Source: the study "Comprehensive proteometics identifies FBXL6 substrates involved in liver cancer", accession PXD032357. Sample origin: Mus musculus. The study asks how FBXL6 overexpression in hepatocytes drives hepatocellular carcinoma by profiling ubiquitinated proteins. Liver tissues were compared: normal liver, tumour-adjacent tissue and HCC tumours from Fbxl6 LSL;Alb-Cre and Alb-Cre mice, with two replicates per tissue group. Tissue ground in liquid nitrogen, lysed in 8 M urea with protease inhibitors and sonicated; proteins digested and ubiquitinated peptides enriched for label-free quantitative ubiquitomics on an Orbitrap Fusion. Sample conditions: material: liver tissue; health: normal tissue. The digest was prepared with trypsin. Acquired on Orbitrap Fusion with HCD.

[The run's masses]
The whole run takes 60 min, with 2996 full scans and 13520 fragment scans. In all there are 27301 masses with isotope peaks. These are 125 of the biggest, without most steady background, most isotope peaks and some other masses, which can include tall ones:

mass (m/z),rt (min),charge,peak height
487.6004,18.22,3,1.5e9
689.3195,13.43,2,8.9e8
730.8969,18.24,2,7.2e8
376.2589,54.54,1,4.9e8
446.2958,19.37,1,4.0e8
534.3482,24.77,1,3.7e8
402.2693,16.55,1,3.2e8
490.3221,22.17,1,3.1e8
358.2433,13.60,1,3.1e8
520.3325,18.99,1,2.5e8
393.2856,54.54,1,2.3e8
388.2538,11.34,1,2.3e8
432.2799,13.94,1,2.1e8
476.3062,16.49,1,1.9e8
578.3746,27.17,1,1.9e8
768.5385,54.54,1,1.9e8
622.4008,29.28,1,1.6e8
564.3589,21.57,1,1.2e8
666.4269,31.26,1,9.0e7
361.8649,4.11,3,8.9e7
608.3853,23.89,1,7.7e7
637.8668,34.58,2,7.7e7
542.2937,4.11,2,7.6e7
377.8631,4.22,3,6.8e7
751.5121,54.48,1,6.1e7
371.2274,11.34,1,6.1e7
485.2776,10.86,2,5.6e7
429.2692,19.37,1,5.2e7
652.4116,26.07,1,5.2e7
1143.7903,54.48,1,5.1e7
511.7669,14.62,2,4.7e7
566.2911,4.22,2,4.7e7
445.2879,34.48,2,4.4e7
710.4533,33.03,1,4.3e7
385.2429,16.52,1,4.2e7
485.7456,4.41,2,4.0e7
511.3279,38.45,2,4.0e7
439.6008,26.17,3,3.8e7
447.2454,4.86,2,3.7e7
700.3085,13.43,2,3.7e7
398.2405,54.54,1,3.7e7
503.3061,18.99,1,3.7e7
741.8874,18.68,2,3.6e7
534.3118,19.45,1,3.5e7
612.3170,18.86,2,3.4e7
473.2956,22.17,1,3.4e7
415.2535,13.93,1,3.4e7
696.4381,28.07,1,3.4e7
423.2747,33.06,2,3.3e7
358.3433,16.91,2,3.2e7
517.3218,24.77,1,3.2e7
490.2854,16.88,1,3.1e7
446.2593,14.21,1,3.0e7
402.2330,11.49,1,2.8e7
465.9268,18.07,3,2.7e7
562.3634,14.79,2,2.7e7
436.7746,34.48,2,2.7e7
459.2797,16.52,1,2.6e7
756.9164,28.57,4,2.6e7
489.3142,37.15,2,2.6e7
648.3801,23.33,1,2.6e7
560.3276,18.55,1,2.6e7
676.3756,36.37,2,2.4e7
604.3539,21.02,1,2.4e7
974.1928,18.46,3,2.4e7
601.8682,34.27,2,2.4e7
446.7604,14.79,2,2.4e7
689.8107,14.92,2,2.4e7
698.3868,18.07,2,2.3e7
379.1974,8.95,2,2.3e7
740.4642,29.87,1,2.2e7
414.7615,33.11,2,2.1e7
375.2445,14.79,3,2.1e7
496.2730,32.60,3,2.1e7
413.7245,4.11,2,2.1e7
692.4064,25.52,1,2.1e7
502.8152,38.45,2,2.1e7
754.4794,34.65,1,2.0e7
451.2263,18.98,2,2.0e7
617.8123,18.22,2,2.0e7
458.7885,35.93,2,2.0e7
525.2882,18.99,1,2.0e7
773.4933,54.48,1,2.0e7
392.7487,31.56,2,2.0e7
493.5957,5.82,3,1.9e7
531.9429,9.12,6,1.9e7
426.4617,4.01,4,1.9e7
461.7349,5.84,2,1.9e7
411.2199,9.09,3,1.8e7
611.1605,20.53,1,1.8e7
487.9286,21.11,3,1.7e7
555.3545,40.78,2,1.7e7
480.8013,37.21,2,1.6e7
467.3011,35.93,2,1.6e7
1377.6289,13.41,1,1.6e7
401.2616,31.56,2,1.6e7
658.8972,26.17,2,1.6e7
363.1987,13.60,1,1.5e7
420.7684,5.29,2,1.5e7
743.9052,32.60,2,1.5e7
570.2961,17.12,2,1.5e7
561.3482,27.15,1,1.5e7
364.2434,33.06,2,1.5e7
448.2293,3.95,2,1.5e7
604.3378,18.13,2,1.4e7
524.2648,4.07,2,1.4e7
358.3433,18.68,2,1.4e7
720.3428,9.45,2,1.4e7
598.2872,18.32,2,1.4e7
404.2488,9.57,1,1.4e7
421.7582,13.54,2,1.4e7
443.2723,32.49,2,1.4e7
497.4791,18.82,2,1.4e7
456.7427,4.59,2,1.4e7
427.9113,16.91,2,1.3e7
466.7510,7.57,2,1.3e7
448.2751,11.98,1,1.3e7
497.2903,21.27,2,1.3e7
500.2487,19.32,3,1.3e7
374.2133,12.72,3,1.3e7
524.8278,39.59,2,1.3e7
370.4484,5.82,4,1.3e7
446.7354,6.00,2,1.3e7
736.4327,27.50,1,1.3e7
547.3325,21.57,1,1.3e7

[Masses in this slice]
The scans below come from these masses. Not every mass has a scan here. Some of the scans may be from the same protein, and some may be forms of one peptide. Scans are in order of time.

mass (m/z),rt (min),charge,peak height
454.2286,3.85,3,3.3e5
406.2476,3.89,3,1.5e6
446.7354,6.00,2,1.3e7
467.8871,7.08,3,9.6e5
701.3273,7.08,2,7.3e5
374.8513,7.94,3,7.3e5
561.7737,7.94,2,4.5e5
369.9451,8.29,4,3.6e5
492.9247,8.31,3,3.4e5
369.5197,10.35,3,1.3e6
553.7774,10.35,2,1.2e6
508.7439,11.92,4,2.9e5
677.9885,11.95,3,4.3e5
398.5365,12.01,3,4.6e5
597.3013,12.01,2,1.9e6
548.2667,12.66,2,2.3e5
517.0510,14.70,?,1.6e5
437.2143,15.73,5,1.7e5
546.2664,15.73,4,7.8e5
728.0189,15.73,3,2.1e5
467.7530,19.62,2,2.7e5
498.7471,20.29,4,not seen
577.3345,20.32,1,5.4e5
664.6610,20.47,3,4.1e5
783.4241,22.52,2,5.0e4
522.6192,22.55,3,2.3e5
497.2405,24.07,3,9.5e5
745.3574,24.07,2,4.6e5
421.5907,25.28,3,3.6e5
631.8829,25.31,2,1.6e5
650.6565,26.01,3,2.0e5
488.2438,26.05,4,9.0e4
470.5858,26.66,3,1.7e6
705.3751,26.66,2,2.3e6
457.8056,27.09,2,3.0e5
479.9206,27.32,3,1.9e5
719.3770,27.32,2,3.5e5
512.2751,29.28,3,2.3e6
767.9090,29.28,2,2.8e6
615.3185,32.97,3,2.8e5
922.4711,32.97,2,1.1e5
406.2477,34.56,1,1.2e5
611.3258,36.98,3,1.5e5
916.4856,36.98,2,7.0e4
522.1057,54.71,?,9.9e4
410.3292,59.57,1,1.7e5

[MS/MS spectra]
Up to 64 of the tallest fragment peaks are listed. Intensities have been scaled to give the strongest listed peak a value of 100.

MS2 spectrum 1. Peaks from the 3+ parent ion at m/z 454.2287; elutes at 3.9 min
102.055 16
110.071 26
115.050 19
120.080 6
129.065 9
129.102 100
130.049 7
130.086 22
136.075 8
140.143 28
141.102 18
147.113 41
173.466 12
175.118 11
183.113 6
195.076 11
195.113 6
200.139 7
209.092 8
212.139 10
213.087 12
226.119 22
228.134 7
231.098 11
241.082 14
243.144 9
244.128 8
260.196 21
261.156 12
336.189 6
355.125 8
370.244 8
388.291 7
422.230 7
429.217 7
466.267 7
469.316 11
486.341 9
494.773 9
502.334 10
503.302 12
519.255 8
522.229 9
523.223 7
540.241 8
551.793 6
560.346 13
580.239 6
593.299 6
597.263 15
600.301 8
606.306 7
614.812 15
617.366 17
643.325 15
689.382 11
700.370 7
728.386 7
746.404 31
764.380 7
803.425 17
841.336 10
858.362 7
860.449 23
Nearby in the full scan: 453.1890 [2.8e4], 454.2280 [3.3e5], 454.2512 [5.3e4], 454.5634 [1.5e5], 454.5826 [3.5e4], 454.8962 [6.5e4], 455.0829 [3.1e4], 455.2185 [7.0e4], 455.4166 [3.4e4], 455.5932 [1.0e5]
Fragment annotation: 147.113 y1, 260.196 y2, 502.334 y3, 617.366 y4, 746.404 y5, 803.425 y6, 860.449 y7, 494.773 y8++, 551.793 y9++, 129.102 y1-H2O, 130.086 y1-NH3, 728.386 y5-H2O, 241.082 b2-H2O, 355.125 b3-H2O, 540.241 b5-H2O, 597.263 b6-H2O, 841.336 b8-H2O, 102.055 a1, 231.098 a2, 243.144 int KGG, 600.301 int EDK[+114.0429]L
Potential peptides:
1. EENKGGEDK[+114.0429]LK (99%)
Source protein: 14-3-3 protein epsilon (Ywhae, P62259)

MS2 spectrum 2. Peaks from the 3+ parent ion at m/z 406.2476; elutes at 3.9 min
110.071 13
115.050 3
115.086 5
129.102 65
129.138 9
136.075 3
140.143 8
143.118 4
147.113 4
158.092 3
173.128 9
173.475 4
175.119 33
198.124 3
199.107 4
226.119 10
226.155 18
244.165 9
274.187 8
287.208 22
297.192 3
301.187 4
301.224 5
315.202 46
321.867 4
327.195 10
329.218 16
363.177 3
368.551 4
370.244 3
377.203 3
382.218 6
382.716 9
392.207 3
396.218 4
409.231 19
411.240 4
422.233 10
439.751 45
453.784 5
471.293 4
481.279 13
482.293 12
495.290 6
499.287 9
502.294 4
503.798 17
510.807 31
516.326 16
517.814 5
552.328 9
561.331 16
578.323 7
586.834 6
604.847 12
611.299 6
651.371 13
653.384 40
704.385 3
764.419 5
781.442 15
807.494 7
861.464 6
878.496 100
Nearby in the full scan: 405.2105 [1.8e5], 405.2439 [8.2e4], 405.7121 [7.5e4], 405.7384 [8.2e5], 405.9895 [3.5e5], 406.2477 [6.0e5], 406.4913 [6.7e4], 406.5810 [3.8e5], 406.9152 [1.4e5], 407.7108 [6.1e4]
Fragment annotation: 175.119 y1, 274.187 y2, 516.326 y3, 653.384 y4, 327.195 y4++, 781.442 y5, 878.496 y6, 439.751 y6++, 503.798 y7++, 552.328 y8++, 368.551 y8+++, 158.092 y1-NH3, 764.419 y5-NH3, 382.716 y5-NH3++, 861.464 y6-NH3, 495.290 y7-NH3++, 198.124 int PQ-CO, 226.119 int PQ, 226.155 int PK, 363.177 int PQH, 704.385 int PQHK[+114.0429]V, 110.071 Imm-H
Potential peptides:
1. IPKPQHK[+114.0429]VR (99%)
Source protein: Protein unc-93 homolog B1 (Unc93b1, Q8VCW4)

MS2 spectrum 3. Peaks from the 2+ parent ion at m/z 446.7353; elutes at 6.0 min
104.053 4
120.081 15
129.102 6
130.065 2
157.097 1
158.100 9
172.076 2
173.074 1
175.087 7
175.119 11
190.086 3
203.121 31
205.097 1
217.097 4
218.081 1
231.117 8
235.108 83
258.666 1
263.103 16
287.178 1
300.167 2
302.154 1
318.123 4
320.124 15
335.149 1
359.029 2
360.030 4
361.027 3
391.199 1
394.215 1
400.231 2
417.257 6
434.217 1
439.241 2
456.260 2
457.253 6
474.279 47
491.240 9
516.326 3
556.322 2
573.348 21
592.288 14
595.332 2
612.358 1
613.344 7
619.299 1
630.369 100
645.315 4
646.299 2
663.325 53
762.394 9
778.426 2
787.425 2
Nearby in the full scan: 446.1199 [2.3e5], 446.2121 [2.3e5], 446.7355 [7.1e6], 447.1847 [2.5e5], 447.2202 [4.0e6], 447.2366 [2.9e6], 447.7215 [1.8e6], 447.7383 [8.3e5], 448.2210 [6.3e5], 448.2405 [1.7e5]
Fragment annotation: 175.119 y1, 417.257 y2, 474.279 y3, 573.348 y4, 287.178 y4++, 630.369 y5, 263.103 b2, 320.124 b3, 400.231 y2-NH3, 457.253 y3-NH3, 556.322 y4-NH3, 613.344 y5-NH3, 235.108 a2, 129.102 int GV-CO, 157.097 int GV, 205.097 int FG, 300.167 int GK[+114.0429], 456.260 int GVGK[+114.0429], 120.081 Imm-F
Potential peptides:
1. DFGVGK[+114.0429]R (99%)
Source protein: Cytochrome P450 2A4 (Cyp2a4, P15392) (or a close relative)

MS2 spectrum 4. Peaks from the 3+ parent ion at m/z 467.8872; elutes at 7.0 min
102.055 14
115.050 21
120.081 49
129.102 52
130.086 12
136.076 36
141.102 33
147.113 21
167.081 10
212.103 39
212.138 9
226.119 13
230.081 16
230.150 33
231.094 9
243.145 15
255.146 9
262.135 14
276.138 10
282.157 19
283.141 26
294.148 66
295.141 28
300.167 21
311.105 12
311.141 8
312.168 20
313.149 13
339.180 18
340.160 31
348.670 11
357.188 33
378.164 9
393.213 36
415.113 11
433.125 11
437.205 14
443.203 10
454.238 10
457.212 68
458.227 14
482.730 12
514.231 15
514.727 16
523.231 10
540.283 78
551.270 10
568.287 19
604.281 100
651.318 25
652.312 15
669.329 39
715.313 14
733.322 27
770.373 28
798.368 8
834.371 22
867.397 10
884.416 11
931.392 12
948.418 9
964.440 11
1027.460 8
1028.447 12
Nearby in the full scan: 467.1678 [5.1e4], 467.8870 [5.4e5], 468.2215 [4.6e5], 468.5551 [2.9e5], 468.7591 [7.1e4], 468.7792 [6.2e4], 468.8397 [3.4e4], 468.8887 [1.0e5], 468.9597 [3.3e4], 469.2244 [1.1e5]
Fragment annotation: 147.113 y1, 294.148 y2, 457.212 y3, 604.281 y4, 733.322 y5, 834.371 y6, 948.418 y7, 523.231 y8++, 357.188 b2, 454.238 b3, 568.287 b4, 669.329 b5, 798.368 b6, 129.102 y1-H2O, 130.086 y1-NH3, 230.150 y2-CH4SO, 276.138 y2-H2O, 393.213 y3-CH4SO, 540.283 y4-CH4SO, 715.313 y5-H2O, 770.373 y6-CH4SO, 884.416 y7-CH4SO, 931.392 y7-NH3, 1027.460 y8-H2O, 1028.447 y8-NH3, 514.231 y8-H2O++, 514.727 y8-NH3++, 339.180 b2-H2O, 340.160 b2-NH3, 651.318 b5-H2O, 212.103 int NP, 283.141 int FY-CO, 295.141 int PNT-H2O, 311.105 int YM[+15.9949], 311.141 int FY, 313.149 int PNT, 378.164 int TEF, 102.055 Imm-E, 120.081 Imm-F, 136.076 Imm-Y
Potential peptides:
1. K[+114.0429]NPNTEFYM[+15.9949]K (99%)
Source protein: Cytochrome P450 2A4 (Cyp2a4, P15392) (or a close relative)

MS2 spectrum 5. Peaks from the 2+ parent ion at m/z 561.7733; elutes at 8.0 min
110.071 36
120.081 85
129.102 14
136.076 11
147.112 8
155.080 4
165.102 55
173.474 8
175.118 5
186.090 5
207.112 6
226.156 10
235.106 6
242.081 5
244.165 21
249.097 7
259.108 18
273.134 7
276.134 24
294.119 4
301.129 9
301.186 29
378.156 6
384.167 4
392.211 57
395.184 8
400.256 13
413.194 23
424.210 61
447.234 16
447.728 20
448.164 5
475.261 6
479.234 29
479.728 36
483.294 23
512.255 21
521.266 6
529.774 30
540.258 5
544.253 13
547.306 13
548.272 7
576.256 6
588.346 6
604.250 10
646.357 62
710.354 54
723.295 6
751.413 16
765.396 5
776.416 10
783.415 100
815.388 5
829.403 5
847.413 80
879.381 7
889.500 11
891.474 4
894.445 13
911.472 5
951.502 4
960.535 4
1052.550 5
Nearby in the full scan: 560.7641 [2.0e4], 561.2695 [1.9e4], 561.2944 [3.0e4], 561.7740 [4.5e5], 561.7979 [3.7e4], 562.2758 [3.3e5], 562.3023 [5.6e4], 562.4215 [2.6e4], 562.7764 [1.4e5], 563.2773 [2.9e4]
Fragment annotation: 147.112 y1, 244.165 y2, 301.186 y3, 400.256 y4, 710.354 y6, 847.413 y7, 424.210 y7++, 276.134 b2, 413.194 b3, 576.256 b4, 723.295 b5, 879.381 b7, 129.102 y1-H2O, 226.156 y2-H2O, 483.294 y5-CH4SO, 646.357 y6-CH4SO, 783.415 y7-CH4SO, 392.211 y7-CH4SO++, 911.472 y8-CH4SO, 479.728 y8-NH3++, 259.108 b2-NH3, 395.184 b3-H2O, 815.388 b7-CH4SO, 529.774 precursor-CH4SO++, 155.080 int GP, 273.134 int HY-CO, 301.129 int HY, 448.164 int HYM[+15.9949], 110.071 Imm-H, 120.081 Imm-F, 136.076 Imm-Y
Potential peptides:
1. FQHYM[+15.9949]VGPK (99%)
Source protein: Indolethylamine N-methyltransferase (Inmt, P40936)

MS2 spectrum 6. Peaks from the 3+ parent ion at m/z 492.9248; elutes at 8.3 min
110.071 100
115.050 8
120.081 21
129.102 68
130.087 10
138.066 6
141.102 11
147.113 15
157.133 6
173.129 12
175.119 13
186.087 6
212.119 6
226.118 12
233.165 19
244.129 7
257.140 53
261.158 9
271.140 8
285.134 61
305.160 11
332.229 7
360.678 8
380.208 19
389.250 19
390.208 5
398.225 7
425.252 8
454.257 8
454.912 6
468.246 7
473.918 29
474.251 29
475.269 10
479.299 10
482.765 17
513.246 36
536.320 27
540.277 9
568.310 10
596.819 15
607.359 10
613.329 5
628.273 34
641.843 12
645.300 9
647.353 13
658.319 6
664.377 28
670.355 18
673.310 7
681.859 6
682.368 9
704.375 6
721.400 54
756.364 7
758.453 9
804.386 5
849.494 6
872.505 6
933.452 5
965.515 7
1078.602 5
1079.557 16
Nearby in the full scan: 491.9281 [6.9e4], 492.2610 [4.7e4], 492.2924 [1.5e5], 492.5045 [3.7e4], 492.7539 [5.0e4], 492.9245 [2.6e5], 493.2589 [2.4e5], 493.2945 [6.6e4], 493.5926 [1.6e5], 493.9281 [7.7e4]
Fragment annotation: 147.113 y1, 389.250 y2, 536.320 y3, 664.377 y4, 721.400 y5, 849.494 y6, 425.252 y6++, 482.765 y7++, 1079.557 y8, 540.277 y8++, 596.819 y9++, 670.355 y10++, 285.134 b2, 513.246 b4, 628.273 b5, 756.364 b6, 129.102 y1-H2O, 130.087 y1-NH3, 647.353 y4-NH3, 704.375 y5-NH3, 474.251 y7-NH3++, 380.208 b3-H2O, 257.140 a2, 186.087 int GQ, 233.165 int FL-CO, 244.129 int DK, 261.158 int FL, 110.071 Imm-H, 120.081 Imm-F
Potential peptides:
1. HFLDDKGQFK[+114.0429]K (99%)
Source protein: Cytochrome P450 2A4 (Cyp2a4, P15392) (or a close relative)

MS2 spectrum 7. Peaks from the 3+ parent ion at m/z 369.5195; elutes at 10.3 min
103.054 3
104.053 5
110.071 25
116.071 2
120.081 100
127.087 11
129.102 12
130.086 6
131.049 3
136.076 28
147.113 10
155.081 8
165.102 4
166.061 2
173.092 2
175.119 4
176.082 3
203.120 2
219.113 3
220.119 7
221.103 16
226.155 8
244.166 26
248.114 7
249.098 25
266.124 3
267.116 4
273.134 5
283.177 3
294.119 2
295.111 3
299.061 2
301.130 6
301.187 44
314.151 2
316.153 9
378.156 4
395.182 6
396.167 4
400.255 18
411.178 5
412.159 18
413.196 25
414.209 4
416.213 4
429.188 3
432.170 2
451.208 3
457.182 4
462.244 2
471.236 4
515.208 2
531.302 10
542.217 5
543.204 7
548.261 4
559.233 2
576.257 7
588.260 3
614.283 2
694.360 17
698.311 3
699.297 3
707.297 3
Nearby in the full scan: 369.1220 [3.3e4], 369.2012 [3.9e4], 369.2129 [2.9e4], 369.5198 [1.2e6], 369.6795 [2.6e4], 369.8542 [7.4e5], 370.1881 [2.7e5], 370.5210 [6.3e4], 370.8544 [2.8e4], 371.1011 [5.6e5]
Against scan 5, this peptide measures about 16.00 Da lighter. The peaks in common include scan 5's b3, b4, y1, y2, y3 and y4. Shifted by that mass, divided by the ion's charge: that scan's b5 to 707.297, y6 to 694.360, y7++ to 416.213.
Fragment annotation: 147.113 y1, 244.166 y2, 301.187 y3, 400.255 y4, 694.360 y6, 416.213 y7++, 413.196 b3, 576.257 b4, 707.297 b5, 129.102 y1-H2O, 130.086 y1-NH3, 226.155 y2-H2O, 283.177 y3-H2O, 395.182 b3-H2O, 396.167 b3-NH3, 559.233 b4-NH3, 548.261 a4, 127.087 int GP-CO, 155.081 int GP, 266.124 int QH, 267.116 int YM-CO, 273.134 int HY-CO, 295.111 int YM, 301.130 int HY, 429.188 int QHY, 432.170 int HYM, 104.053 Imm-M, 110.071 Imm-H, 120.081 Imm-F, 136.076 Imm-Y
Potential peptides:
1. FQHYMVGPK (99%)
Source protein: Indolethylamine N-methyltransferase (Inmt, P40936)

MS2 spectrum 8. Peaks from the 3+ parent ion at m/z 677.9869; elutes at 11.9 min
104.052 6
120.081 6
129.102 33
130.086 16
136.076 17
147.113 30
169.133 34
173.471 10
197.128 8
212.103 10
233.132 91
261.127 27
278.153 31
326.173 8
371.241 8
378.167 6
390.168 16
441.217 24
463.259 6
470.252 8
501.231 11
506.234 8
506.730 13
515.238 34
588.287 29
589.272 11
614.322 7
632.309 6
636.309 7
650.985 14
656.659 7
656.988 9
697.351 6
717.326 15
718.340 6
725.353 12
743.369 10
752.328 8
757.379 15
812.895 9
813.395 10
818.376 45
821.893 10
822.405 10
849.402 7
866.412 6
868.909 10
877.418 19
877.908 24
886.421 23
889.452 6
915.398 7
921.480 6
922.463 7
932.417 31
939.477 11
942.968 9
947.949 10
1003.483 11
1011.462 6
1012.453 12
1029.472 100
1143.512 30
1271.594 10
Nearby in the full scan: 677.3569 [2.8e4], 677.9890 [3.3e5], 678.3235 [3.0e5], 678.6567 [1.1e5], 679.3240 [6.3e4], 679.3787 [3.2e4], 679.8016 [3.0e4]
Fragment annotation: 147.113 y1, 278.153 y2, 441.217 y3, 588.287 y4, 717.326 y5, 818.376 y6, 932.417 y7, 1029.472 y8, 515.238 y8++, 1143.512 y9, 636.309 y10++, 757.379 y11++, 821.893 y12++, 886.421 y13++, 942.968 y14++, 261.127 b2, 390.168 b3, 889.452 b6, 1003.483 b7, 877.908 b13++, 129.102 y1-H2O, 130.086 y1-NH3, 915.398 y7-NH3, 1011.462 y8-H2O, 1012.453 y8-NH3, 506.234 y8-H2O++, 506.730 y8-NH3++, 812.895 y12-H2O++, 813.395 y12-NH3++, 877.418 y13-H2O++, 197.128 b2-CH4SO, 326.173 b3-CH4SO, 697.351 b5-CH4SO, 868.909 b13-H2O++, 233.132 a2, 656.659 precursor-CH4SO+++, 212.103 int NP, 371.241 int K[+114.0429]K, 378.167 int TEF, 501.231 int EEK[+114.0429], 614.322 int EK[+114.0429]KN, 752.328 int PNTEFY, 104.052 Imm-M, 120.081 Imm-F, 136.076 Imm-Y, 656.988 precursor-CH4SO+++ 13C
Potential peptides:
1. M[+15.9949]LEEK[+114.0429]KNPNTEFYMK (95%)
2. M[+15.9949]LEEKK[+114.0429]NPNTEFYMK (5%)
Source protein: Cytochrome P450 2A4 (Cyp2a4, P15392) (or a close relative)

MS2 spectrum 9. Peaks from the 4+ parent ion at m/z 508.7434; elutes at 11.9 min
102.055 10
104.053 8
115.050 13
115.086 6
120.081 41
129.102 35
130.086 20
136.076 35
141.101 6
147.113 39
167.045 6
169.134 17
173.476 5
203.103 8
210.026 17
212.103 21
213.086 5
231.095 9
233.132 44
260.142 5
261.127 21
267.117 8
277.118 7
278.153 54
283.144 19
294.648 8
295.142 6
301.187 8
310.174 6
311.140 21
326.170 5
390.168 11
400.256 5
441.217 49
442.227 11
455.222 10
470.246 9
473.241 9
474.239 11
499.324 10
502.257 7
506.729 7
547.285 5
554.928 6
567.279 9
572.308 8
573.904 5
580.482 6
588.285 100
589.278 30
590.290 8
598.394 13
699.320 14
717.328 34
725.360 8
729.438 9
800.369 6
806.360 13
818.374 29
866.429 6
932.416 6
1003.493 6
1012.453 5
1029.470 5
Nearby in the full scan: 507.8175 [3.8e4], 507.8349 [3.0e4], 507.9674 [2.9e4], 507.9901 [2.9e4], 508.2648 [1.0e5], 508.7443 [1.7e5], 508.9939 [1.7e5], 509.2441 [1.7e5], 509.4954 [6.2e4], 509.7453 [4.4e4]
The same neutral mass as scan 8, in a different charge state and at about the same time. A modification may sit on another residue here, which would move the fragments between the two sites. Recurring here: that scan's y1, y2, y3, y4, y5, y6, y7 and y8.
Fragment annotation: 147.113 y1, 278.153 y2, 441.217 y3, 588.285 y4, 294.648 y4++, 717.328 y5, 818.374 y6, 932.416 y7, 1029.470 y8, 261.127 b2, 390.168 b3, 1003.493 b7, 129.102 y1-H2O, 130.086 y1-NH3, 260.142 y2-H2O, 699.320 y5-H2O, 800.369 y6-H2O, 1012.453 y8-NH3, 506.729 y8-NH3++, 326.170 b3-CH4SO, 233.132 a2, 203.103 int TE-CO, 212.103 int NP, 213.086 int TE-H2O, 231.095 int TE, 277.118 int EF, 283.144 int FY-CO, 311.140 int FY, 102.055 Imm-E, 104.053 Imm-M, 120.081 Imm-F, 136.076 Imm-Y
Potential peptides:
1. M[+15.9949]LEEKK[+114.0429]NPNTEFYMK (55%)
2. M[+15.9949]LEEK[+114.0429]KNPNTEFYMK (45%)
Source protein: Cytochrome P450 2A4 (Cyp2a4, P15392) (or a close relative)
Probably co-isolated: GGGDMVVVGPK, charge 2, m/z 508.26; its peaks: 115.050 b2, 301.187 y3, 400.256 y4, 499.324 y5, 598.394 y6

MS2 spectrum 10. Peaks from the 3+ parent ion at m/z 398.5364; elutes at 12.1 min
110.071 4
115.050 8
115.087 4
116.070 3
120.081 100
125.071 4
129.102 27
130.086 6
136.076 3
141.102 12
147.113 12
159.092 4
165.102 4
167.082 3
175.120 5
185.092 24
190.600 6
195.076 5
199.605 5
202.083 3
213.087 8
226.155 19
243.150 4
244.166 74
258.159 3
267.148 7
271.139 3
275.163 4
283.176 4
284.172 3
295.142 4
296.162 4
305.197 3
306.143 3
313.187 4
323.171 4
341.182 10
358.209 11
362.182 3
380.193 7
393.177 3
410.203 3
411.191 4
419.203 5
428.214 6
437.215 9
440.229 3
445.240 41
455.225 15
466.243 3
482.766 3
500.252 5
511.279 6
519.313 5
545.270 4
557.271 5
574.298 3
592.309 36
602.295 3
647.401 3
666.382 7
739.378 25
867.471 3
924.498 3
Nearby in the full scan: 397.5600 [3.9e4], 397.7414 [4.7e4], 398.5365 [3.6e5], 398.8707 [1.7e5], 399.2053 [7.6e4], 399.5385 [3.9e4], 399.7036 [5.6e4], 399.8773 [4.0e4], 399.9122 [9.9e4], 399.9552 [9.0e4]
Fragment annotation: 147.113 y1, 244.166 y2, 358.209 y3, 445.240 y4, 592.309 y5, 739.378 y6, 213.087 b2, 455.225 b3, 602.295 b4, 129.102 y1-H2O, 130.086 y1-NH3, 226.155 y2-H2O, 341.182 y3-NH3, 428.214 y4-NH3, 574.298 y5-H2O, 195.076 b2-H2O, 437.215 b3-H2O, 185.092 a2, 202.083 int SN, 267.148 int FF-CO, 295.142 int FF, 120.081 Imm-F
Potential peptides:
1. DPK[+114.0429]FFSNPK (99%)
Source protein: Cytochrome P450 2A4 (Cyp2a4, P15392) (or a close relative)

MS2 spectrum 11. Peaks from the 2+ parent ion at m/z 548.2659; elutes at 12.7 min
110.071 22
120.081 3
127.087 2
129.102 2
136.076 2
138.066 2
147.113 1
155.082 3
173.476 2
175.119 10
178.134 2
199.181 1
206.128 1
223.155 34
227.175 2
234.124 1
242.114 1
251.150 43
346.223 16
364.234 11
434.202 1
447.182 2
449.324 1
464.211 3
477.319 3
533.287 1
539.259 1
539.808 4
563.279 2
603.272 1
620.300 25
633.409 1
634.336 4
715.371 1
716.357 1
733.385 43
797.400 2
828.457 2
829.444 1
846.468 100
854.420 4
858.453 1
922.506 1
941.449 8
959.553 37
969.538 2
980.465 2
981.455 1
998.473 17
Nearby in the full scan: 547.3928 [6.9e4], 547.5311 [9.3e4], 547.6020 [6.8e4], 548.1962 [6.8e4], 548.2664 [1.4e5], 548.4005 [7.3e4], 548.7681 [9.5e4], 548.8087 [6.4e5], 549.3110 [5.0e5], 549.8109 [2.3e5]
Fragment annotation: 175.119 y1, 533.287 y4, 634.336 y5, 797.400 y6, 854.420 y7, 941.449 y8, 998.473 y9, 155.082 b2, 242.114 b3, 980.465 y9-H2O, 981.455 y9-NH3, 127.087 a2, 539.259 precursor-H2O++, 136.076 Imm-Y
Potential peptides:
1. PGSGYTNIMR (90%)
Source protein: Pyruvate kinase PKLR (Pklr, P53657)

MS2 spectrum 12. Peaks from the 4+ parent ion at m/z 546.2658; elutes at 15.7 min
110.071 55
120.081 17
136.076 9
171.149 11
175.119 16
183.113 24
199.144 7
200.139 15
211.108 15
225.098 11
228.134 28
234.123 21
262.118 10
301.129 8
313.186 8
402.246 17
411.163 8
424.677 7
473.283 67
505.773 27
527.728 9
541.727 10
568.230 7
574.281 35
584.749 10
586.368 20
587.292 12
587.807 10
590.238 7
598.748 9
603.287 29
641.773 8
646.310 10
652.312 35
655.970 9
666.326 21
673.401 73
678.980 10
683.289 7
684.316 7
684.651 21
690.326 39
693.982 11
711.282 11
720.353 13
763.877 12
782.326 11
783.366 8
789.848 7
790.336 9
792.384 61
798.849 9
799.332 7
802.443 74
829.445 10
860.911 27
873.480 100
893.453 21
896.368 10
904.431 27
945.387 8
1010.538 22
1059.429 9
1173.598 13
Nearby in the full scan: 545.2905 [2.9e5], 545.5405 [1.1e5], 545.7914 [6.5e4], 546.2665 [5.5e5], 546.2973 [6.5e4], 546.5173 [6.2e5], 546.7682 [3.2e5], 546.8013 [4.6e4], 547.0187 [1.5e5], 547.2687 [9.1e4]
Fragment annotation: 175.119 y1, 402.246 y3, 473.283 y4, 586.368 y5, 673.401 y6, 802.443 y7, 873.480 y8, 1010.538 y9, 505.773 y9++, 1173.598 y10, 720.353 y12++, 763.877 y13++, 792.384 y14++, 860.911 y15++, 574.281 y15+++, 904.431 y16++, 603.287 y16+++, 652.312 y17+++, 690.326 y18+++, 228.134 b2, 798.849 b14++, 211.108 b2-NH3, 789.848 b14-H2O++, 790.336 b14-NH3++, 200.139 a2, 225.098 int SH, 234.123 int NF-CO, 262.118 int NF, 301.129 int YH, 411.163 int GSHE, 110.071 Imm-H, 120.081 Imm-F, 136.076 Imm-Y
Potential peptides:
1. LNFSHGSHEYHAESIANIR (99%)
Source protein: Pyruvate kinase PKLR (Pklr, P53657)

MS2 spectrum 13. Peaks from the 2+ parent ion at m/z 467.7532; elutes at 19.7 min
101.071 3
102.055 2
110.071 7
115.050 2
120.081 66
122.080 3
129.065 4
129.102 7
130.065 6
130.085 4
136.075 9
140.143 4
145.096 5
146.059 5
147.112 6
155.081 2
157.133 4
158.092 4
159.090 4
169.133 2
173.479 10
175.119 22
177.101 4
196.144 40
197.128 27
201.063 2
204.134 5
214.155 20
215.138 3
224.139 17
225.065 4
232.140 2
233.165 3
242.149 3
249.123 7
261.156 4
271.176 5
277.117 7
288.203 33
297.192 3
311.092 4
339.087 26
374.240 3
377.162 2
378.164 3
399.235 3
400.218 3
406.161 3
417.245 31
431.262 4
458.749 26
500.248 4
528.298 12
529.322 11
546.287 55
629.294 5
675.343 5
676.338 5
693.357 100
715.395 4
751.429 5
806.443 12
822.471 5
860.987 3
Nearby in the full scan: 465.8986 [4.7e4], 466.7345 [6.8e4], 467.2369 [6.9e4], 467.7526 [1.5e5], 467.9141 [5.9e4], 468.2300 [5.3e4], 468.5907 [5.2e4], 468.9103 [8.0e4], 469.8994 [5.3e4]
Fragment annotation: 175.119 y1, 288.203 y2, 417.245 y3, 546.287 y4, 693.357 y5, 806.443 y6, 242.149 b2, 158.092 y1-NH3, 271.176 y2-NH3, 399.235 y3-H2O, 400.218 y3-NH3, 675.343 y5-H2O, 224.139 b2-H2O, 500.248 b4-H2O, 629.294 b5-H2O, 101.071 a1, 214.155 a2, 458.749 precursor-H2O++, 249.123 int FE-CO, 277.117 int FE, 406.161 int FEE, 102.055 Imm-E, 120.081 Imm-F
Potential peptides:
1. QLFEELR (99%)
Source protein: Pyruvate kinase PKLR (Pklr, P53657) (or a close relative)

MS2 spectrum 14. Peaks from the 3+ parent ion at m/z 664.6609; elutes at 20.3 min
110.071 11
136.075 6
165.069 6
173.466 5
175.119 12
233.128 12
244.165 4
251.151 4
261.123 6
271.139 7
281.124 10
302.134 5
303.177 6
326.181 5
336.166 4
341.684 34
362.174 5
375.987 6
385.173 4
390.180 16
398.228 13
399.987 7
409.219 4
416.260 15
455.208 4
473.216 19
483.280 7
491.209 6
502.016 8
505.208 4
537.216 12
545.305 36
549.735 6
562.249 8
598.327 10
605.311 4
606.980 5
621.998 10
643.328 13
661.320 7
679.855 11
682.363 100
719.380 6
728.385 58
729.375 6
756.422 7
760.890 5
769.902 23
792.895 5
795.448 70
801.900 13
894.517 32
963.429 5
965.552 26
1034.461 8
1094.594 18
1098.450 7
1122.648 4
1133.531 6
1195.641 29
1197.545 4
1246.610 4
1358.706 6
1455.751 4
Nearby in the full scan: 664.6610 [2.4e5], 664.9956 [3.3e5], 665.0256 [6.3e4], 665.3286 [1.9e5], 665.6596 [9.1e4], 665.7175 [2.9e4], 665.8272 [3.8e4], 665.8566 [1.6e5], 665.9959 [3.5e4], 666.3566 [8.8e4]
Fragment annotation: 175.119 y1, 303.177 y2, 416.260 y3, 545.305 y4, 682.363 y5, 341.684 y5++, 795.448 y6, 398.228 y6++, 894.517 y7, 965.552 y8, 483.280 y8++, 1094.594 y9, 1195.641 y10, 598.327 y10++, 1358.706 y11, 679.855 y11++, 1455.751 y12, 728.385 y12++, 801.900 y13++, 390.180 b2, 537.216 b3, 1098.450 b8, 549.735 b8++, 719.380 y12-H2O++, 769.902 y13-CH4SO++, 792.895 y13-H2O++, 326.181 b2-CH4SO, 473.216 b3-CH4SO, 963.429 b7-CH4SO, 505.208 b7-H2O++, 1034.461 b8-CH4SO, 1133.531 b9-CH4SO, 1246.610 b10-CH4SO, 643.328 precursor-CH4SO+++, 233.128 int PY-CO, 251.151 int IH, 261.123 int PY, 302.134 int TEA, 562.249 int PYTEA, 661.320 int PYTEAV, 110.071 Imm-H, 136.075 Imm-Y
Potential peptides:
1. M[+15.9949]K[+114.0429]M[+15.9949]PYTEAVIHEIQR (99%)
Source protein: Cytochrome P450 2A4 (Cyp2a4, P15392) (or a close relative)

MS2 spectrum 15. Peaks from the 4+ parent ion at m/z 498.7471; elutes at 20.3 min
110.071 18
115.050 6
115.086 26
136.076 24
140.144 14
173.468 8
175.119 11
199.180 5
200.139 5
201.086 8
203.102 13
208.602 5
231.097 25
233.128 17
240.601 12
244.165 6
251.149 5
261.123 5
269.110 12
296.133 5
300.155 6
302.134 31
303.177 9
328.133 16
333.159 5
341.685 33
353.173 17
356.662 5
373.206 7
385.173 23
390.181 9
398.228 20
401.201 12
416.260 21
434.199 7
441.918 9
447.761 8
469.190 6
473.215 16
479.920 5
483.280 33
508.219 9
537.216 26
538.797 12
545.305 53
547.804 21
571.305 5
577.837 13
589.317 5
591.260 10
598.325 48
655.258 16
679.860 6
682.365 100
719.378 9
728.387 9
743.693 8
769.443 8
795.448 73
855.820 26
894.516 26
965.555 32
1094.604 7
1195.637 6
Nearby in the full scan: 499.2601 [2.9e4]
Same neutral mass as scan 14, at another charge and at about the same time. Recurring here: that scan's y7, y8, y8++, y9, y10, y10++, y11++ and y12++.
Fragment annotation: 175.119 y1, 303.177 y2, 416.260 y3, 545.305 y4, 682.365 y5, 341.685 y5++, 795.448 y6, 398.228 y6++, 894.516 y7, 447.761 y7++, 965.555 y8, 483.280 y8++, 1094.604 y9, 547.804 y9++, 1195.637 y10, 598.325 y10++, 679.860 y11++, 728.387 y12++, 390.181 b2, 537.216 b3, 269.110 b3++, 538.797 y9-H2O++, 589.317 y10-H2O++, 719.378 y12-H2O++, 473.215 b3-CH4SO, 201.086 int EA, 203.102 int TE-CO, 231.097 int TE, 233.128 int PY-CO, 251.149 int IH, 261.123 int PY, 300.155 int EAV, 302.134 int TEA, 401.201 int TEAV, 110.071 Imm-H, 136.076 Imm-Y
Potential peptides:
1. M[+15.9949]K[+114.0429]M[+15.9949]PYTEAVIHEIQR (99%)
Source protein: Cytochrome P450 2A4 (Cyp2a4, P15392) (or a close relative)

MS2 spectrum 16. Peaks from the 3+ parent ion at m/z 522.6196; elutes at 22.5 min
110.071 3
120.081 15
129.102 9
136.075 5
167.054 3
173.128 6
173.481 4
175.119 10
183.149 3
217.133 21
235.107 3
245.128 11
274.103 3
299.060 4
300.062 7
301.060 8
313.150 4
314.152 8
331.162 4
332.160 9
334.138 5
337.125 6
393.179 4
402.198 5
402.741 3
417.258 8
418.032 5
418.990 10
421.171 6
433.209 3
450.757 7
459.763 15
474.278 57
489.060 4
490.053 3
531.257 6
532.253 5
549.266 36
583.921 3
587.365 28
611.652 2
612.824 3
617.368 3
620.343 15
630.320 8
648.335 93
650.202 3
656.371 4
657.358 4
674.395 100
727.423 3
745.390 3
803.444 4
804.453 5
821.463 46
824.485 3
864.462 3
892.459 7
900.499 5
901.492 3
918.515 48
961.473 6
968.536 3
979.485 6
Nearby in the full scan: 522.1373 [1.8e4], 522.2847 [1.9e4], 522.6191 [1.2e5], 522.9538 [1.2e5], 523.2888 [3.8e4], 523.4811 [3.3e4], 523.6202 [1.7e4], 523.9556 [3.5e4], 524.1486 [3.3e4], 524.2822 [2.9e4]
Fragment annotation: 175.119 y1, 417.258 y2, 474.278 y3, 587.365 y4, 674.395 y5, 821.463 y6, 918.515 y7, 459.763 y7++, 331.162 b3, 402.198 b4, 549.266 b5, 648.335 b6, 745.390 b7, 892.459 b8, 979.485 b9, 900.499 y7-H2O, 901.492 y7-NH3, 450.757 y7-H2O++, 313.150 b3-H2O, 531.257 b5-H2O, 630.320 b6-H2O, 961.473 b9-H2O, 620.343 a6, 864.462 a8, 217.133 int PF-CO, 235.107 int FS, 245.128 int PF, 274.103 int SDA, 314.152 int PFS-H2O, 332.160 int PFS, 334.138 int DAF, 421.171 int SDAF, 433.209 int DAFV, 120.081 Imm-F
Potential peptides:
1. KSDAFVPFSIGK[+114.0429]R (99%)
Source protein: Cytochrome P450 2A4 (Cyp2a4, P15392)

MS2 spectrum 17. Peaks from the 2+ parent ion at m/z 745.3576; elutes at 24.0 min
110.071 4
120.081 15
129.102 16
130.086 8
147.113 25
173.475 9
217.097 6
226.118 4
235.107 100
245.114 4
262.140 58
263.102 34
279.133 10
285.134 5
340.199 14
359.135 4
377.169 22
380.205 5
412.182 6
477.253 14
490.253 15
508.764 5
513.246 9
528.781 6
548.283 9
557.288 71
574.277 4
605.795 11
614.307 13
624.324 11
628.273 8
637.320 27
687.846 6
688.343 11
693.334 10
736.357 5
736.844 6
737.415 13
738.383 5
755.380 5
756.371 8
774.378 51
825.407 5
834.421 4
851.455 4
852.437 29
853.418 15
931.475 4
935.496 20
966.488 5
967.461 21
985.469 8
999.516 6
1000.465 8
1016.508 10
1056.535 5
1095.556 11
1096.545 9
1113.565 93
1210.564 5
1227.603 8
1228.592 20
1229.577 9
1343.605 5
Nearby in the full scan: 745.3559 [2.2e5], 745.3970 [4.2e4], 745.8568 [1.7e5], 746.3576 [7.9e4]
Fragment annotation: 147.113 y1, 262.140 y2, 377.169 y3, 490.253 y4, 637.320 y5, 774.378 y6, 1016.508 y7, 508.764 y7++, 1227.603 y9, 614.307 y9++, 687.846 y10++, 263.102 b2, 1000.465 b7, 1113.565 b8, 557.288 b8++, 1228.592 b9, 1343.605 b10, 129.102 y1-H2O, 130.086 y1-NH3, 245.114 y2-NH3, 756.371 y6-H2O, 1096.545 y8-NH3, 359.135 b3-H2O, 1095.556 b8-H2O, 548.283 b8-H2O++, 1210.564 b9-H2O, 605.795 b9-H2O++, 235.107 a2, 736.357 precursor-H2O++, 736.844 precursor-NH3++, 285.134 int HF, 340.199 int PK[+114.0429], 380.205 int K[+114.0429]H, 513.246 int HFLD, 624.324 int PK[+114.0429]HF, 737.415 int PK[+114.0429]HFL, 852.437 int PK[+114.0429]HFLD, 110.071 Imm-H, 120.081 Imm-F
Potential peptides:
1. DFNPK[+114.0429]HFLDDK (99%)
Source protein: Cytochrome P450 2A4 (Cyp2a4, P15392) (or a close relative)

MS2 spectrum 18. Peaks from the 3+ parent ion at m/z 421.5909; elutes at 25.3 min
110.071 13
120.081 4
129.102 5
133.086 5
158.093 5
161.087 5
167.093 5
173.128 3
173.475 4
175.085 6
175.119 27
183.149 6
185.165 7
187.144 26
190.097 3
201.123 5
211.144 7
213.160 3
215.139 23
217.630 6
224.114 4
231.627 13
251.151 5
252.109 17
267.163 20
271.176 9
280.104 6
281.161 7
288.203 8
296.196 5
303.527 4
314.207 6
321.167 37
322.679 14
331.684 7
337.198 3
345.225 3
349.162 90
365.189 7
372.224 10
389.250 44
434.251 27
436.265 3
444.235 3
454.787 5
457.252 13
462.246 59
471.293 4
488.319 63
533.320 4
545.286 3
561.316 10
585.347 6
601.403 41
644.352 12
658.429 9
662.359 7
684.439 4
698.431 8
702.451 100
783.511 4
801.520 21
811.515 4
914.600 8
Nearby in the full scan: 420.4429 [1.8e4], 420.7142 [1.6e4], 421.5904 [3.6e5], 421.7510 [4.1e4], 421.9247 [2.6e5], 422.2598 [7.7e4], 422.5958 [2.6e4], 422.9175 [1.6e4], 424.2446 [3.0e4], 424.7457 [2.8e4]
Fragment annotation: 175.119 y1, 288.203 y2, 389.250 y3, 488.319 y4, 601.403 y5, 702.451 y6, 801.520 y7, 914.600 y8, 349.162 b4, 175.085 b4++, 462.246 b5, 231.627 b5++, 561.316 b6, 281.161 b6++, 662.359 b7, 331.684 b7++, 158.093 y1-NH3, 271.176 y2-NH3, 372.224 y3-NH3, 471.293 y4-NH3, 684.439 y6-H2O, 783.511 y7-H2O, 444.235 b5-H2O, 644.352 b7-H2O, 322.679 b7-H2O++, 321.167 a4, 434.251 a5, 533.320 a6, 173.128 int VT-CO, 185.165 int LV-CO, 187.144 int TL-CO, 201.123 int VT, 213.160 int LV, 215.139 int TL, 251.151 int HL, 252.109 int GGH, 296.196 int LVT-H2O, 314.207 int LVT, 110.071 Imm-H
Potential peptides:
1. PGGHLVTLVTLR (99%)
Source protein: Indolethylamine N-methyltransferase (Inmt, P40936)

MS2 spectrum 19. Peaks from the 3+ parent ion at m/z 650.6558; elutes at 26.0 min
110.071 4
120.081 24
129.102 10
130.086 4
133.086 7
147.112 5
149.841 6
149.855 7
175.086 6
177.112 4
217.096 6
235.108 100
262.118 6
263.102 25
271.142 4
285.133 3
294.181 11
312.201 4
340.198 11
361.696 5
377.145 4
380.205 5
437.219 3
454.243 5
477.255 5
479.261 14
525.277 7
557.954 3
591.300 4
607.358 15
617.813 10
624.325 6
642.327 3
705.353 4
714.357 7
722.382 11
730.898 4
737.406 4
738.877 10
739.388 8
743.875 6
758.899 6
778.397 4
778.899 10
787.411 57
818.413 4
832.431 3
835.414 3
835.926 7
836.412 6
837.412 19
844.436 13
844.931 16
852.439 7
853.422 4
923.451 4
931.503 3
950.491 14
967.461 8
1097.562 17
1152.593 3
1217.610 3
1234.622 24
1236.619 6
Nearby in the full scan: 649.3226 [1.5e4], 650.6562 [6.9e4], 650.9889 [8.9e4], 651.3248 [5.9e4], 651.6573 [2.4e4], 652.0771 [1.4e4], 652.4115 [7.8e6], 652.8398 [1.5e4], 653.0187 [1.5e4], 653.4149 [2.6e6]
Compared with scan 17, the neutral mass is about 460.24 Da heavier. Recurring here: that scan's b2 and y1. Moved by the same mass: that scan's y2 to 722.382 (y6 here), y3 to 837.412 (y7 here), y4 to 950.491 (y8 here), y5 to 1097.562 (y9 here), y6 to 1234.622 (y10 here).
Fragment annotation: 147.112 y1, 294.181 y2, 479.261 y4, 607.358 y5, 722.382 y6, 361.696 y6++, 837.412 y7, 950.491 y8, 1097.562 y9, 1234.622 y10, 617.813 y10++, 738.877 y11++, 787.411 y12++, 525.277 y12+++, 844.436 y13++, 263.102 b2, 377.145 b3, 129.102 y1-H2O, 130.086 y1-NH3, 705.353 y6-NH3, 778.397 y12-H2O++, 778.899 y12-NH3++, 835.926 y13-NH3++, 235.108 a2, 262.118 int FN, 285.133 int HF, 312.201 int PK[+114.0429]-CO, 340.198 int PK[+114.0429], 380.205 int K[+114.0429]H, 454.243 int NPK[+114.0429], 477.255 int PK[+114.0429]H, 591.300 int NPK[+114.0429]H, 624.325 int PK[+114.0429]HF, 737.406 int PK[+114.0429]HFL, 852.439 int PK[+114.0429]HFLD, 110.071 Imm-H, 120.081 Imm-F, 844.931 y13++ 13C
Potential peptides:
1. DFNPK[+114.0429]HFLDDKGQFK (99%)
Source protein: Cytochrome P450 2A4 (Cyp2a4, P15392) (or a close relative)

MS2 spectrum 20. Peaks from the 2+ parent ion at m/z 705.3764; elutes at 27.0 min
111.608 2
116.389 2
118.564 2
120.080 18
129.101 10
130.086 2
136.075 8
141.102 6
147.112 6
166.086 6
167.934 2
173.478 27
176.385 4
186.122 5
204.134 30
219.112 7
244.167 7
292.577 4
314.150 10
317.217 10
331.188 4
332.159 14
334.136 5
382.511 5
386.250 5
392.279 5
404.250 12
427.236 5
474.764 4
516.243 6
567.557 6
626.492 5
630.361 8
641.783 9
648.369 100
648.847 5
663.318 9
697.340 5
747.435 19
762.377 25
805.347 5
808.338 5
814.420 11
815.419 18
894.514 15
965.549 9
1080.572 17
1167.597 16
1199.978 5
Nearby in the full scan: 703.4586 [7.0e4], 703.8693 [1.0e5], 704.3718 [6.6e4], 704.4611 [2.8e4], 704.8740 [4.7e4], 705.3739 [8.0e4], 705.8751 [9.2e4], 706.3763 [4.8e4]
Fragment annotation: 147.112 y1, 204.134 y2, 317.217 y3, 404.250 y4, 648.369 y6, 747.435 y7, 894.514 y8, 965.549 y9, 1080.572 y10, 1167.597 y11, 516.243 b4, 663.318 b5, 762.377 b6, 129.101 y1-H2O, 130.086 y1-NH3, 186.122 y2-H2O, 630.361 y6-H2O, 474.764 y9-NH3++, 219.112 int AF, 314.150 int PFS-H2O, 332.159 int PFS, 120.080 Imm-F
Potential peptides:
1. K[+114.0429]SDAFVPFSIGK (99%)
Source protein: Cytochrome P450 2A4 (Cyp2a4, P15392)

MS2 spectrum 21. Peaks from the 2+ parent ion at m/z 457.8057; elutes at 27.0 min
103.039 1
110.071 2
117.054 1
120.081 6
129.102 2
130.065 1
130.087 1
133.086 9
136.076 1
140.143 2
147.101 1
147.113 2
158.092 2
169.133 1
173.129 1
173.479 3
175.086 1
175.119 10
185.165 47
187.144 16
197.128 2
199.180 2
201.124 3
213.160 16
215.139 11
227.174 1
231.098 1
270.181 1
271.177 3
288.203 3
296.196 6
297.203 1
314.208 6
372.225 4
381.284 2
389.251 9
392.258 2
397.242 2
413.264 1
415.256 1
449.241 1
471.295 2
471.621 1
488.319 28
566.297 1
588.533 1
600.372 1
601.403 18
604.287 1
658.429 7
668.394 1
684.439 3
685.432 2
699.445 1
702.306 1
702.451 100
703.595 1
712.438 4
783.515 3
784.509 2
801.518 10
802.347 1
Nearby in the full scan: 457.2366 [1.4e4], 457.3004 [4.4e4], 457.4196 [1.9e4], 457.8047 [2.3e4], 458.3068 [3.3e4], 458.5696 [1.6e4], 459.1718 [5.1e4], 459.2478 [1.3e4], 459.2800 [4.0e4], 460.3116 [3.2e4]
Against scan 18, the neutral mass is about 348.15 Da lighter. Shared peaks include scan 18's y1, y2, y3, y4, y5, y6 and y7. Shifted by that mass: that scan's b6 to 213.160 (b2 here), b7 to 314.208 (b3 here).
Fragment annotation: 175.119 y1, 288.203 y2, 389.251 y3, 488.319 y4, 601.403 y5, 702.451 y6, 801.518 y7, 213.160 b2, 314.208 b3, 158.092 y1-NH3, 271.177 y2-NH3, 372.225 y3-NH3, 471.295 y4-NH3, 684.439 y6-H2O, 783.515 y7-H2O, 392.258 y7-H2O++, 296.196 b3-H2O, 185.165 a2, 173.129 int VT-CO, 187.144 int TL-CO, 197.128 int TL-H2O, 201.124 int VT, 215.139 int TL, 415.256 int TLVT
Potential peptides:
1. LVTLVTLR (99%)
Source protein: Indolethylamine N-methyltransferase (Inmt, P40936)

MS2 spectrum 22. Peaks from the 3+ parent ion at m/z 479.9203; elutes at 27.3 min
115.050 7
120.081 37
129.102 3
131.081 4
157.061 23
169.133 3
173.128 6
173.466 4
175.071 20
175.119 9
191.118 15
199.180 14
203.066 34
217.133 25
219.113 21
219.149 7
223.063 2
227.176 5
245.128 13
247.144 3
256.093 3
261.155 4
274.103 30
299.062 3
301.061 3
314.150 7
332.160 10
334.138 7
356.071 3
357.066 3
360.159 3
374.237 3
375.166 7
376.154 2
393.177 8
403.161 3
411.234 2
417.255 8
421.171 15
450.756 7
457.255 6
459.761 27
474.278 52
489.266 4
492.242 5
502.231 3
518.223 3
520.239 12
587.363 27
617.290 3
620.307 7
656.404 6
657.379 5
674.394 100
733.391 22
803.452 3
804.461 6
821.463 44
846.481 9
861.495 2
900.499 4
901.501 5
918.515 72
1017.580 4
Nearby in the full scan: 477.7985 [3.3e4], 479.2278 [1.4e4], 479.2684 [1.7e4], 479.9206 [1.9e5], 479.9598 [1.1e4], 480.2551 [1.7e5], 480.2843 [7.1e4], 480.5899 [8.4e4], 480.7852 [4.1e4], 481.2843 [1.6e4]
Compared with scan 16, this peptide measures about 128.10 Da lighter. The peaks in common include that scan's y1, y2, y3, y4, y5, y6, y7 and y7++. Moved by the same mass: that scan's b3 to 203.066 (b2 here), b4 to 274.103 (b3 here), b5 to 421.171 (b4 here), b6 to 520.239 (b5 here), b7 to 617.290 (b6 here).
Fragment annotation: 175.119 y1, 417.255 y2, 474.278 y3, 587.363 y4, 674.394 y5, 821.463 y6, 411.234 y6++, 918.515 y7, 459.761 y7++, 1017.580 y8, 203.066 b2, 274.103 b3, 421.171 b4, 520.239 b5, 617.290 b6, 457.255 y3-NH3, 803.452 y6-H2O, 900.499 y7-H2O, 450.756 y7-H2O++, 256.093 b3-H2O, 403.161 b4-H2O, 502.231 b5-H2O, 175.071 a2, 393.177 a4, 492.242 a5, 191.118 int AF-CO, 217.133 int PF-CO, 219.113 int AF, 219.149 int FV-CO, 245.128 int PF, 247.144 int FV, 314.150 int PFS-H2O, 332.160 int PFS, 334.138 int DAF, 120.081 Imm-F
Potential peptides:
1. SDAFVPFSIGK[+114.0429]R (99%)
Source protein: Cytochrome P450 2A4 (Cyp2a4, P15392)

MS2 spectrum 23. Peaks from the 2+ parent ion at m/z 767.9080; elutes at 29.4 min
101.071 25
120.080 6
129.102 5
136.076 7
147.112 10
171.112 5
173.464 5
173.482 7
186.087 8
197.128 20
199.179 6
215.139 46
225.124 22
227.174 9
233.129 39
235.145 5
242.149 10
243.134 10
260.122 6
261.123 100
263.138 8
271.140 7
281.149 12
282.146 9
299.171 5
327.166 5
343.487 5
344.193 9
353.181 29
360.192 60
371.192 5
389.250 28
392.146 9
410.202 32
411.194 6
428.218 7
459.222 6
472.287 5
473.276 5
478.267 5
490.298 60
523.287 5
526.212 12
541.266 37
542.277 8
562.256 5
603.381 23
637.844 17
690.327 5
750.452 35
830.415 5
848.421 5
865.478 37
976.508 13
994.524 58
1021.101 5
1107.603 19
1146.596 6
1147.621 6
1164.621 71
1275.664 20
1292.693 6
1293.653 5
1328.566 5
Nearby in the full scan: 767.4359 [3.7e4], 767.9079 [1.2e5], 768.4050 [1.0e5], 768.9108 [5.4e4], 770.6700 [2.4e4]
Fragment annotation: 147.112 y1, 389.250 y2, 490.298 y3, 603.381 y4, 750.452 y5, 865.478 y6, 994.524 y7, 1107.603 y8, 1164.621 y9, 1292.693 y10, 243.134 b2, 371.192 b3, 428.218 b4, 129.102 y1-H2O, 472.287 y3-H2O, 473.276 y3-NH3, 976.508 y7-H2O, 1275.664 y10-NH3, 637.844 y10-H2O++, 225.124 b2-H2O, 353.181 b3-H2O, 410.202 b4-H2O, 523.287 b5-H2O, 215.139 a2, 171.112 int GL, 186.087 int QG, 242.149 int LQ, 299.171 int LQG, 344.193 int TK[+114.0429], 392.146 int EDF, 101.071 Imm-Q, 120.080 Imm-F
Potential peptides:
1. ELQGLEDFITK[+114.0429]K (99%)
Source protein: Cytochrome P450 2A4 (Cyp2a4, P15392) (or a close relative)

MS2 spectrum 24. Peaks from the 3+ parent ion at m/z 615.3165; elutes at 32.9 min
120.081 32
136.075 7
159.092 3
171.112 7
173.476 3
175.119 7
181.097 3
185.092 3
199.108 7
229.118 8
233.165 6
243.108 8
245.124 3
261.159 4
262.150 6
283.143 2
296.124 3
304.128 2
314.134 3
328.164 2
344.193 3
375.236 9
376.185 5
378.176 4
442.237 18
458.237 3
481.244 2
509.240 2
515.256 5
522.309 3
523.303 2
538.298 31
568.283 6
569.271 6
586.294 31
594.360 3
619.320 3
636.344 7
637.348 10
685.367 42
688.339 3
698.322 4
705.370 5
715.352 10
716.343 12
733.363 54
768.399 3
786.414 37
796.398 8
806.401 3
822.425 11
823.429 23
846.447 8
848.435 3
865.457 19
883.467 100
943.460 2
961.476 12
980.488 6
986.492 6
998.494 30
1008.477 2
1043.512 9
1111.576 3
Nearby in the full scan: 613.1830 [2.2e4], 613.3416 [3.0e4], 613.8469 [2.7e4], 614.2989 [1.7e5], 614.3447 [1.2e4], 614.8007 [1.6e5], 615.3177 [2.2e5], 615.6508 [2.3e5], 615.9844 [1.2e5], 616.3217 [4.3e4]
Fragment annotation: 175.119 y1, 262.150 y2, 375.236 y3, 538.298 y4, 685.367 y5, 786.414 y6, 883.467 y7, 442.237 y7++, 998.494 y8, 1111.576 y9, 344.193 b2, 458.237 b3, 515.256 b4, 586.294 b5, 733.363 b6, 846.447 b7, 961.476 b8, 481.244 b8++, 245.124 y2-NH3, 768.399 y6-H2O, 865.457 y7-H2O, 980.488 y8-H2O, 568.283 b5-H2O, 569.271 b5-NH3, 715.352 b6-H2O, 716.343 b6-NH3, 943.460 b8-H2O, 705.370 a6, 171.112 int PT-CO, 181.097 int PT-H2O, 199.108 int PT, 229.118 int ID, 233.165 int FI-CO, 243.108 int NGA, 261.159 int FI, 296.124 int DPT-H2O, 314.134 int DPT, 376.185 int FID, 509.240 int PTFY, 120.081 Imm-F, 136.075 Imm-Y
Potential peptides:
1. K[+114.0429]TNGAFIDPTFYLSR (99%)
Source protein: Cytochrome P450 2A4 (Cyp2a4, P15392) (or a close relative)

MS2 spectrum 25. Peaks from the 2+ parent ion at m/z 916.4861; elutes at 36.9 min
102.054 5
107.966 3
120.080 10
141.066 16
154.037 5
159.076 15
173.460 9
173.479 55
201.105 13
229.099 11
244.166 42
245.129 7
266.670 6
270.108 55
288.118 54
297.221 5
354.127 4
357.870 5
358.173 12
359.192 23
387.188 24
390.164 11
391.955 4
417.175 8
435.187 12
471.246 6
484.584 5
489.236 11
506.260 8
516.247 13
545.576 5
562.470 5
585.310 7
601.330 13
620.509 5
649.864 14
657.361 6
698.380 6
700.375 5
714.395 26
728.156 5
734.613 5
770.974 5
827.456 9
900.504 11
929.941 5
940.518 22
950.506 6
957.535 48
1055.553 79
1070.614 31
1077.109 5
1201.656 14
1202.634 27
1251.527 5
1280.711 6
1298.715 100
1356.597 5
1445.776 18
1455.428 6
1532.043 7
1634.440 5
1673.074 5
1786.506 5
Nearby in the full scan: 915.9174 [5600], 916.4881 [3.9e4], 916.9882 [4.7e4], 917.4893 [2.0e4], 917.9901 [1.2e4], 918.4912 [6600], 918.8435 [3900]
Fragment annotation: 244.166 y2, 359.192 y3, 601.330 y4, 900.504 y7, 957.535 y8, 1070.614 y9, 1201.656 y10, 1298.715 y11, 649.864 y11++, 1445.776 y12, 159.076 b2, 288.118 b3, 387.188 b4, 940.518 y8-NH3, 1280.711 y11-H2O, 714.395 y12-H2O++, 141.066 b2-H2O, 270.108 b3-H2O, 516.247 b5-H2O, 201.105 int PM-CO, 229.099 int PM, 245.129 int FP, 358.173 int K[+114.0429]D, 102.054 Imm-E, 120.080 Imm-F
Potential peptides:
1. GTEVFPMLGSVLK[+114.0429]DPK (99%)
Source protein: Cytochrome P450 2A4 (Cyp2a4, P15392) (or a close relative)

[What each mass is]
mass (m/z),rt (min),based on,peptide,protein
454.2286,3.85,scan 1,EENKGGEDK[+114.0429]LK,Ywhae
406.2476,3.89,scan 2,IPKPQHK[+114.0429]VR,Unc93b1
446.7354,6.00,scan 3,DFGVGK[+114.0429]R,Cyp2a4 (or a close relative)
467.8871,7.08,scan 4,K[+114.0429]NPNTEFYM[+15.9949]K,Cyp2a4 (or a close relative)
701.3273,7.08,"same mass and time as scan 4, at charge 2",K[+114.0429]NPNTEFYM[+15.9949]K,Cyp2a4 (or a close relative)
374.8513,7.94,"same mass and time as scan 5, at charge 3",FQHYM[+15.9949]VGPK,Inmt
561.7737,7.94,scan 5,FQHYM[+15.9949]VGPK,Inmt
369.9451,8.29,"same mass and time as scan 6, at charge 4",HFLDDKGQFK[+114.0429]K,Cyp2a4 (or a close relative)
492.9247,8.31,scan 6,HFLDDKGQFK[+114.0429]K,Cyp2a4 (or a close relative)
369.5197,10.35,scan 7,FQHYMVGPK,Inmt
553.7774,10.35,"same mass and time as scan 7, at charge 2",FQHYMVGPK,Inmt
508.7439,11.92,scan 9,M[+15.9949]LEEKK[+114.0429]NPNTEFYMK (site uncertain),Cyp2a4 (or a close relative)
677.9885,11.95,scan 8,M[+15.9949]LEEK[+114.0429]KNPNTEFYMK (site uncertain),Cyp2a4 (or a close relative)
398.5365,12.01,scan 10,DPK[+114.0429]FFSNPK,Cyp2a4 (or a close relative)
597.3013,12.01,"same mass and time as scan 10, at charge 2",DPK[+114.0429]FFSNPK,Cyp2a4 (or a close relative)
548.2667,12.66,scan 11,PGSGYTNIMR,Pklr
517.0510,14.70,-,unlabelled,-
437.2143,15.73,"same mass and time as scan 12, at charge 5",LNFSHGSHEYHAESIANIR,Pklr
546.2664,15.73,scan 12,LNFSHGSHEYHAESIANIR,Pklr
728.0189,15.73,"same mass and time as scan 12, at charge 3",LNFSHGSHEYHAESIANIR,Pklr
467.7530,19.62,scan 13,QLFEELR,Pklr (or a close relative)
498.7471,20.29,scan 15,M[+15.9949]K[+114.0429]M[+15.9949]PYTEAVIHEIQR,Cyp2a4 (or a close relative)
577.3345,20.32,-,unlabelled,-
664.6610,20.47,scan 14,M[+15.9949]K[+114.0429]M[+15.9949]PYTEAVIHEIQR,Cyp2a4 (or a close relative)
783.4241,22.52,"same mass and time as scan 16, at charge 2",KSDAFVPFSIGK[+114.0429]R,Cyp2a4
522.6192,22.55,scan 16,KSDAFVPFSIGK[+114.0429]R,Cyp2a4
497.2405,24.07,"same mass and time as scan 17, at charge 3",DFNPK[+114.0429]HFLDDK,Cyp2a4 (or a close relative)
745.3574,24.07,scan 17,DFNPK[+114.0429]HFLDDK,Cyp2a4 (or a close relative)
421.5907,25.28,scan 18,PGGHLVTLVTLR,Inmt
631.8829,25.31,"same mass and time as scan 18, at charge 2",PGGHLVTLVTLR,Inmt
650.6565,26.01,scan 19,DFNPK[+114.0429]HFLDDKGQFK,Cyp2a4 (or a close relative)
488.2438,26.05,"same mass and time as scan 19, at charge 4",DFNPK[+114.0429]HFLDDKGQFK,Cyp2a4 (or a close relative)
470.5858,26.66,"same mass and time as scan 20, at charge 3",K[+114.0429]SDAFVPFSIGK,Cyp2a4
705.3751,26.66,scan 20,K[+114.0429]SDAFVPFSIGK,Cyp2a4
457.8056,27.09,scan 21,LVTLVTLR,Inmt
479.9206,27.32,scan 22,SDAFVPFSIGK[+114.0429]R,Cyp2a4
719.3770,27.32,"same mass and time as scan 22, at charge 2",SDAFVPFSIGK[+114.0429]R,Cyp2a4
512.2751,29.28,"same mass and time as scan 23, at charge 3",ELQGLEDFITK[+114.0429]K,Cyp2a4 (or a close relative)
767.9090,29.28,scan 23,ELQGLEDFITK[+114.0429]K,Cyp2a4 (or a close relative)
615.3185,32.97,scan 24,K[+114.0429]TNGAFIDPTFYLSR,Cyp2a4 (or a close relative)
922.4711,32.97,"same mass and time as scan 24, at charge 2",K[+114.0429]TNGAFIDPTFYLSR,Cyp2a4 (or a close relative)
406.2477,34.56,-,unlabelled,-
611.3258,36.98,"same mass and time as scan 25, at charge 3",GTEVFPMLGSVLK[+114.0429]DPK,Cyp2a4 (or a close relative)
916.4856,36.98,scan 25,GTEVFPMLGSVLK[+114.0429]DPK,Cyp2a4 (or a close relative)
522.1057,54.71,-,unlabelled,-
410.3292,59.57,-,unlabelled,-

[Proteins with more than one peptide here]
- Scans 3, 4, 6, 8, 9, 10, 14, 15, 16, 17, 19, 20, 22, 23, 24 and 25: 14 peptides of Cytochrome P450 2A4 (Cyp2a4, P15392). These scans cover residues 137-143, 162-176, 240-251, 275-289, 347-361 and 388-437 of its 494 residues. 11 of the peptides could also come from a close relative.
- Scans 5, 7, 18 and 21: 3 peptides of Indolethylamine N-methyltransferase (Inmt, P40936). These scans cover residues 190-210 of its 264 residues.
- Scans 11, 12 and 13: 3 peptides of Pyruvate kinase PKLR (Pklr, P53657). These scans cover residues 117-135, 436-442 and 560-569 of its 574 residues. 1 of the peptides could also come from a close relative.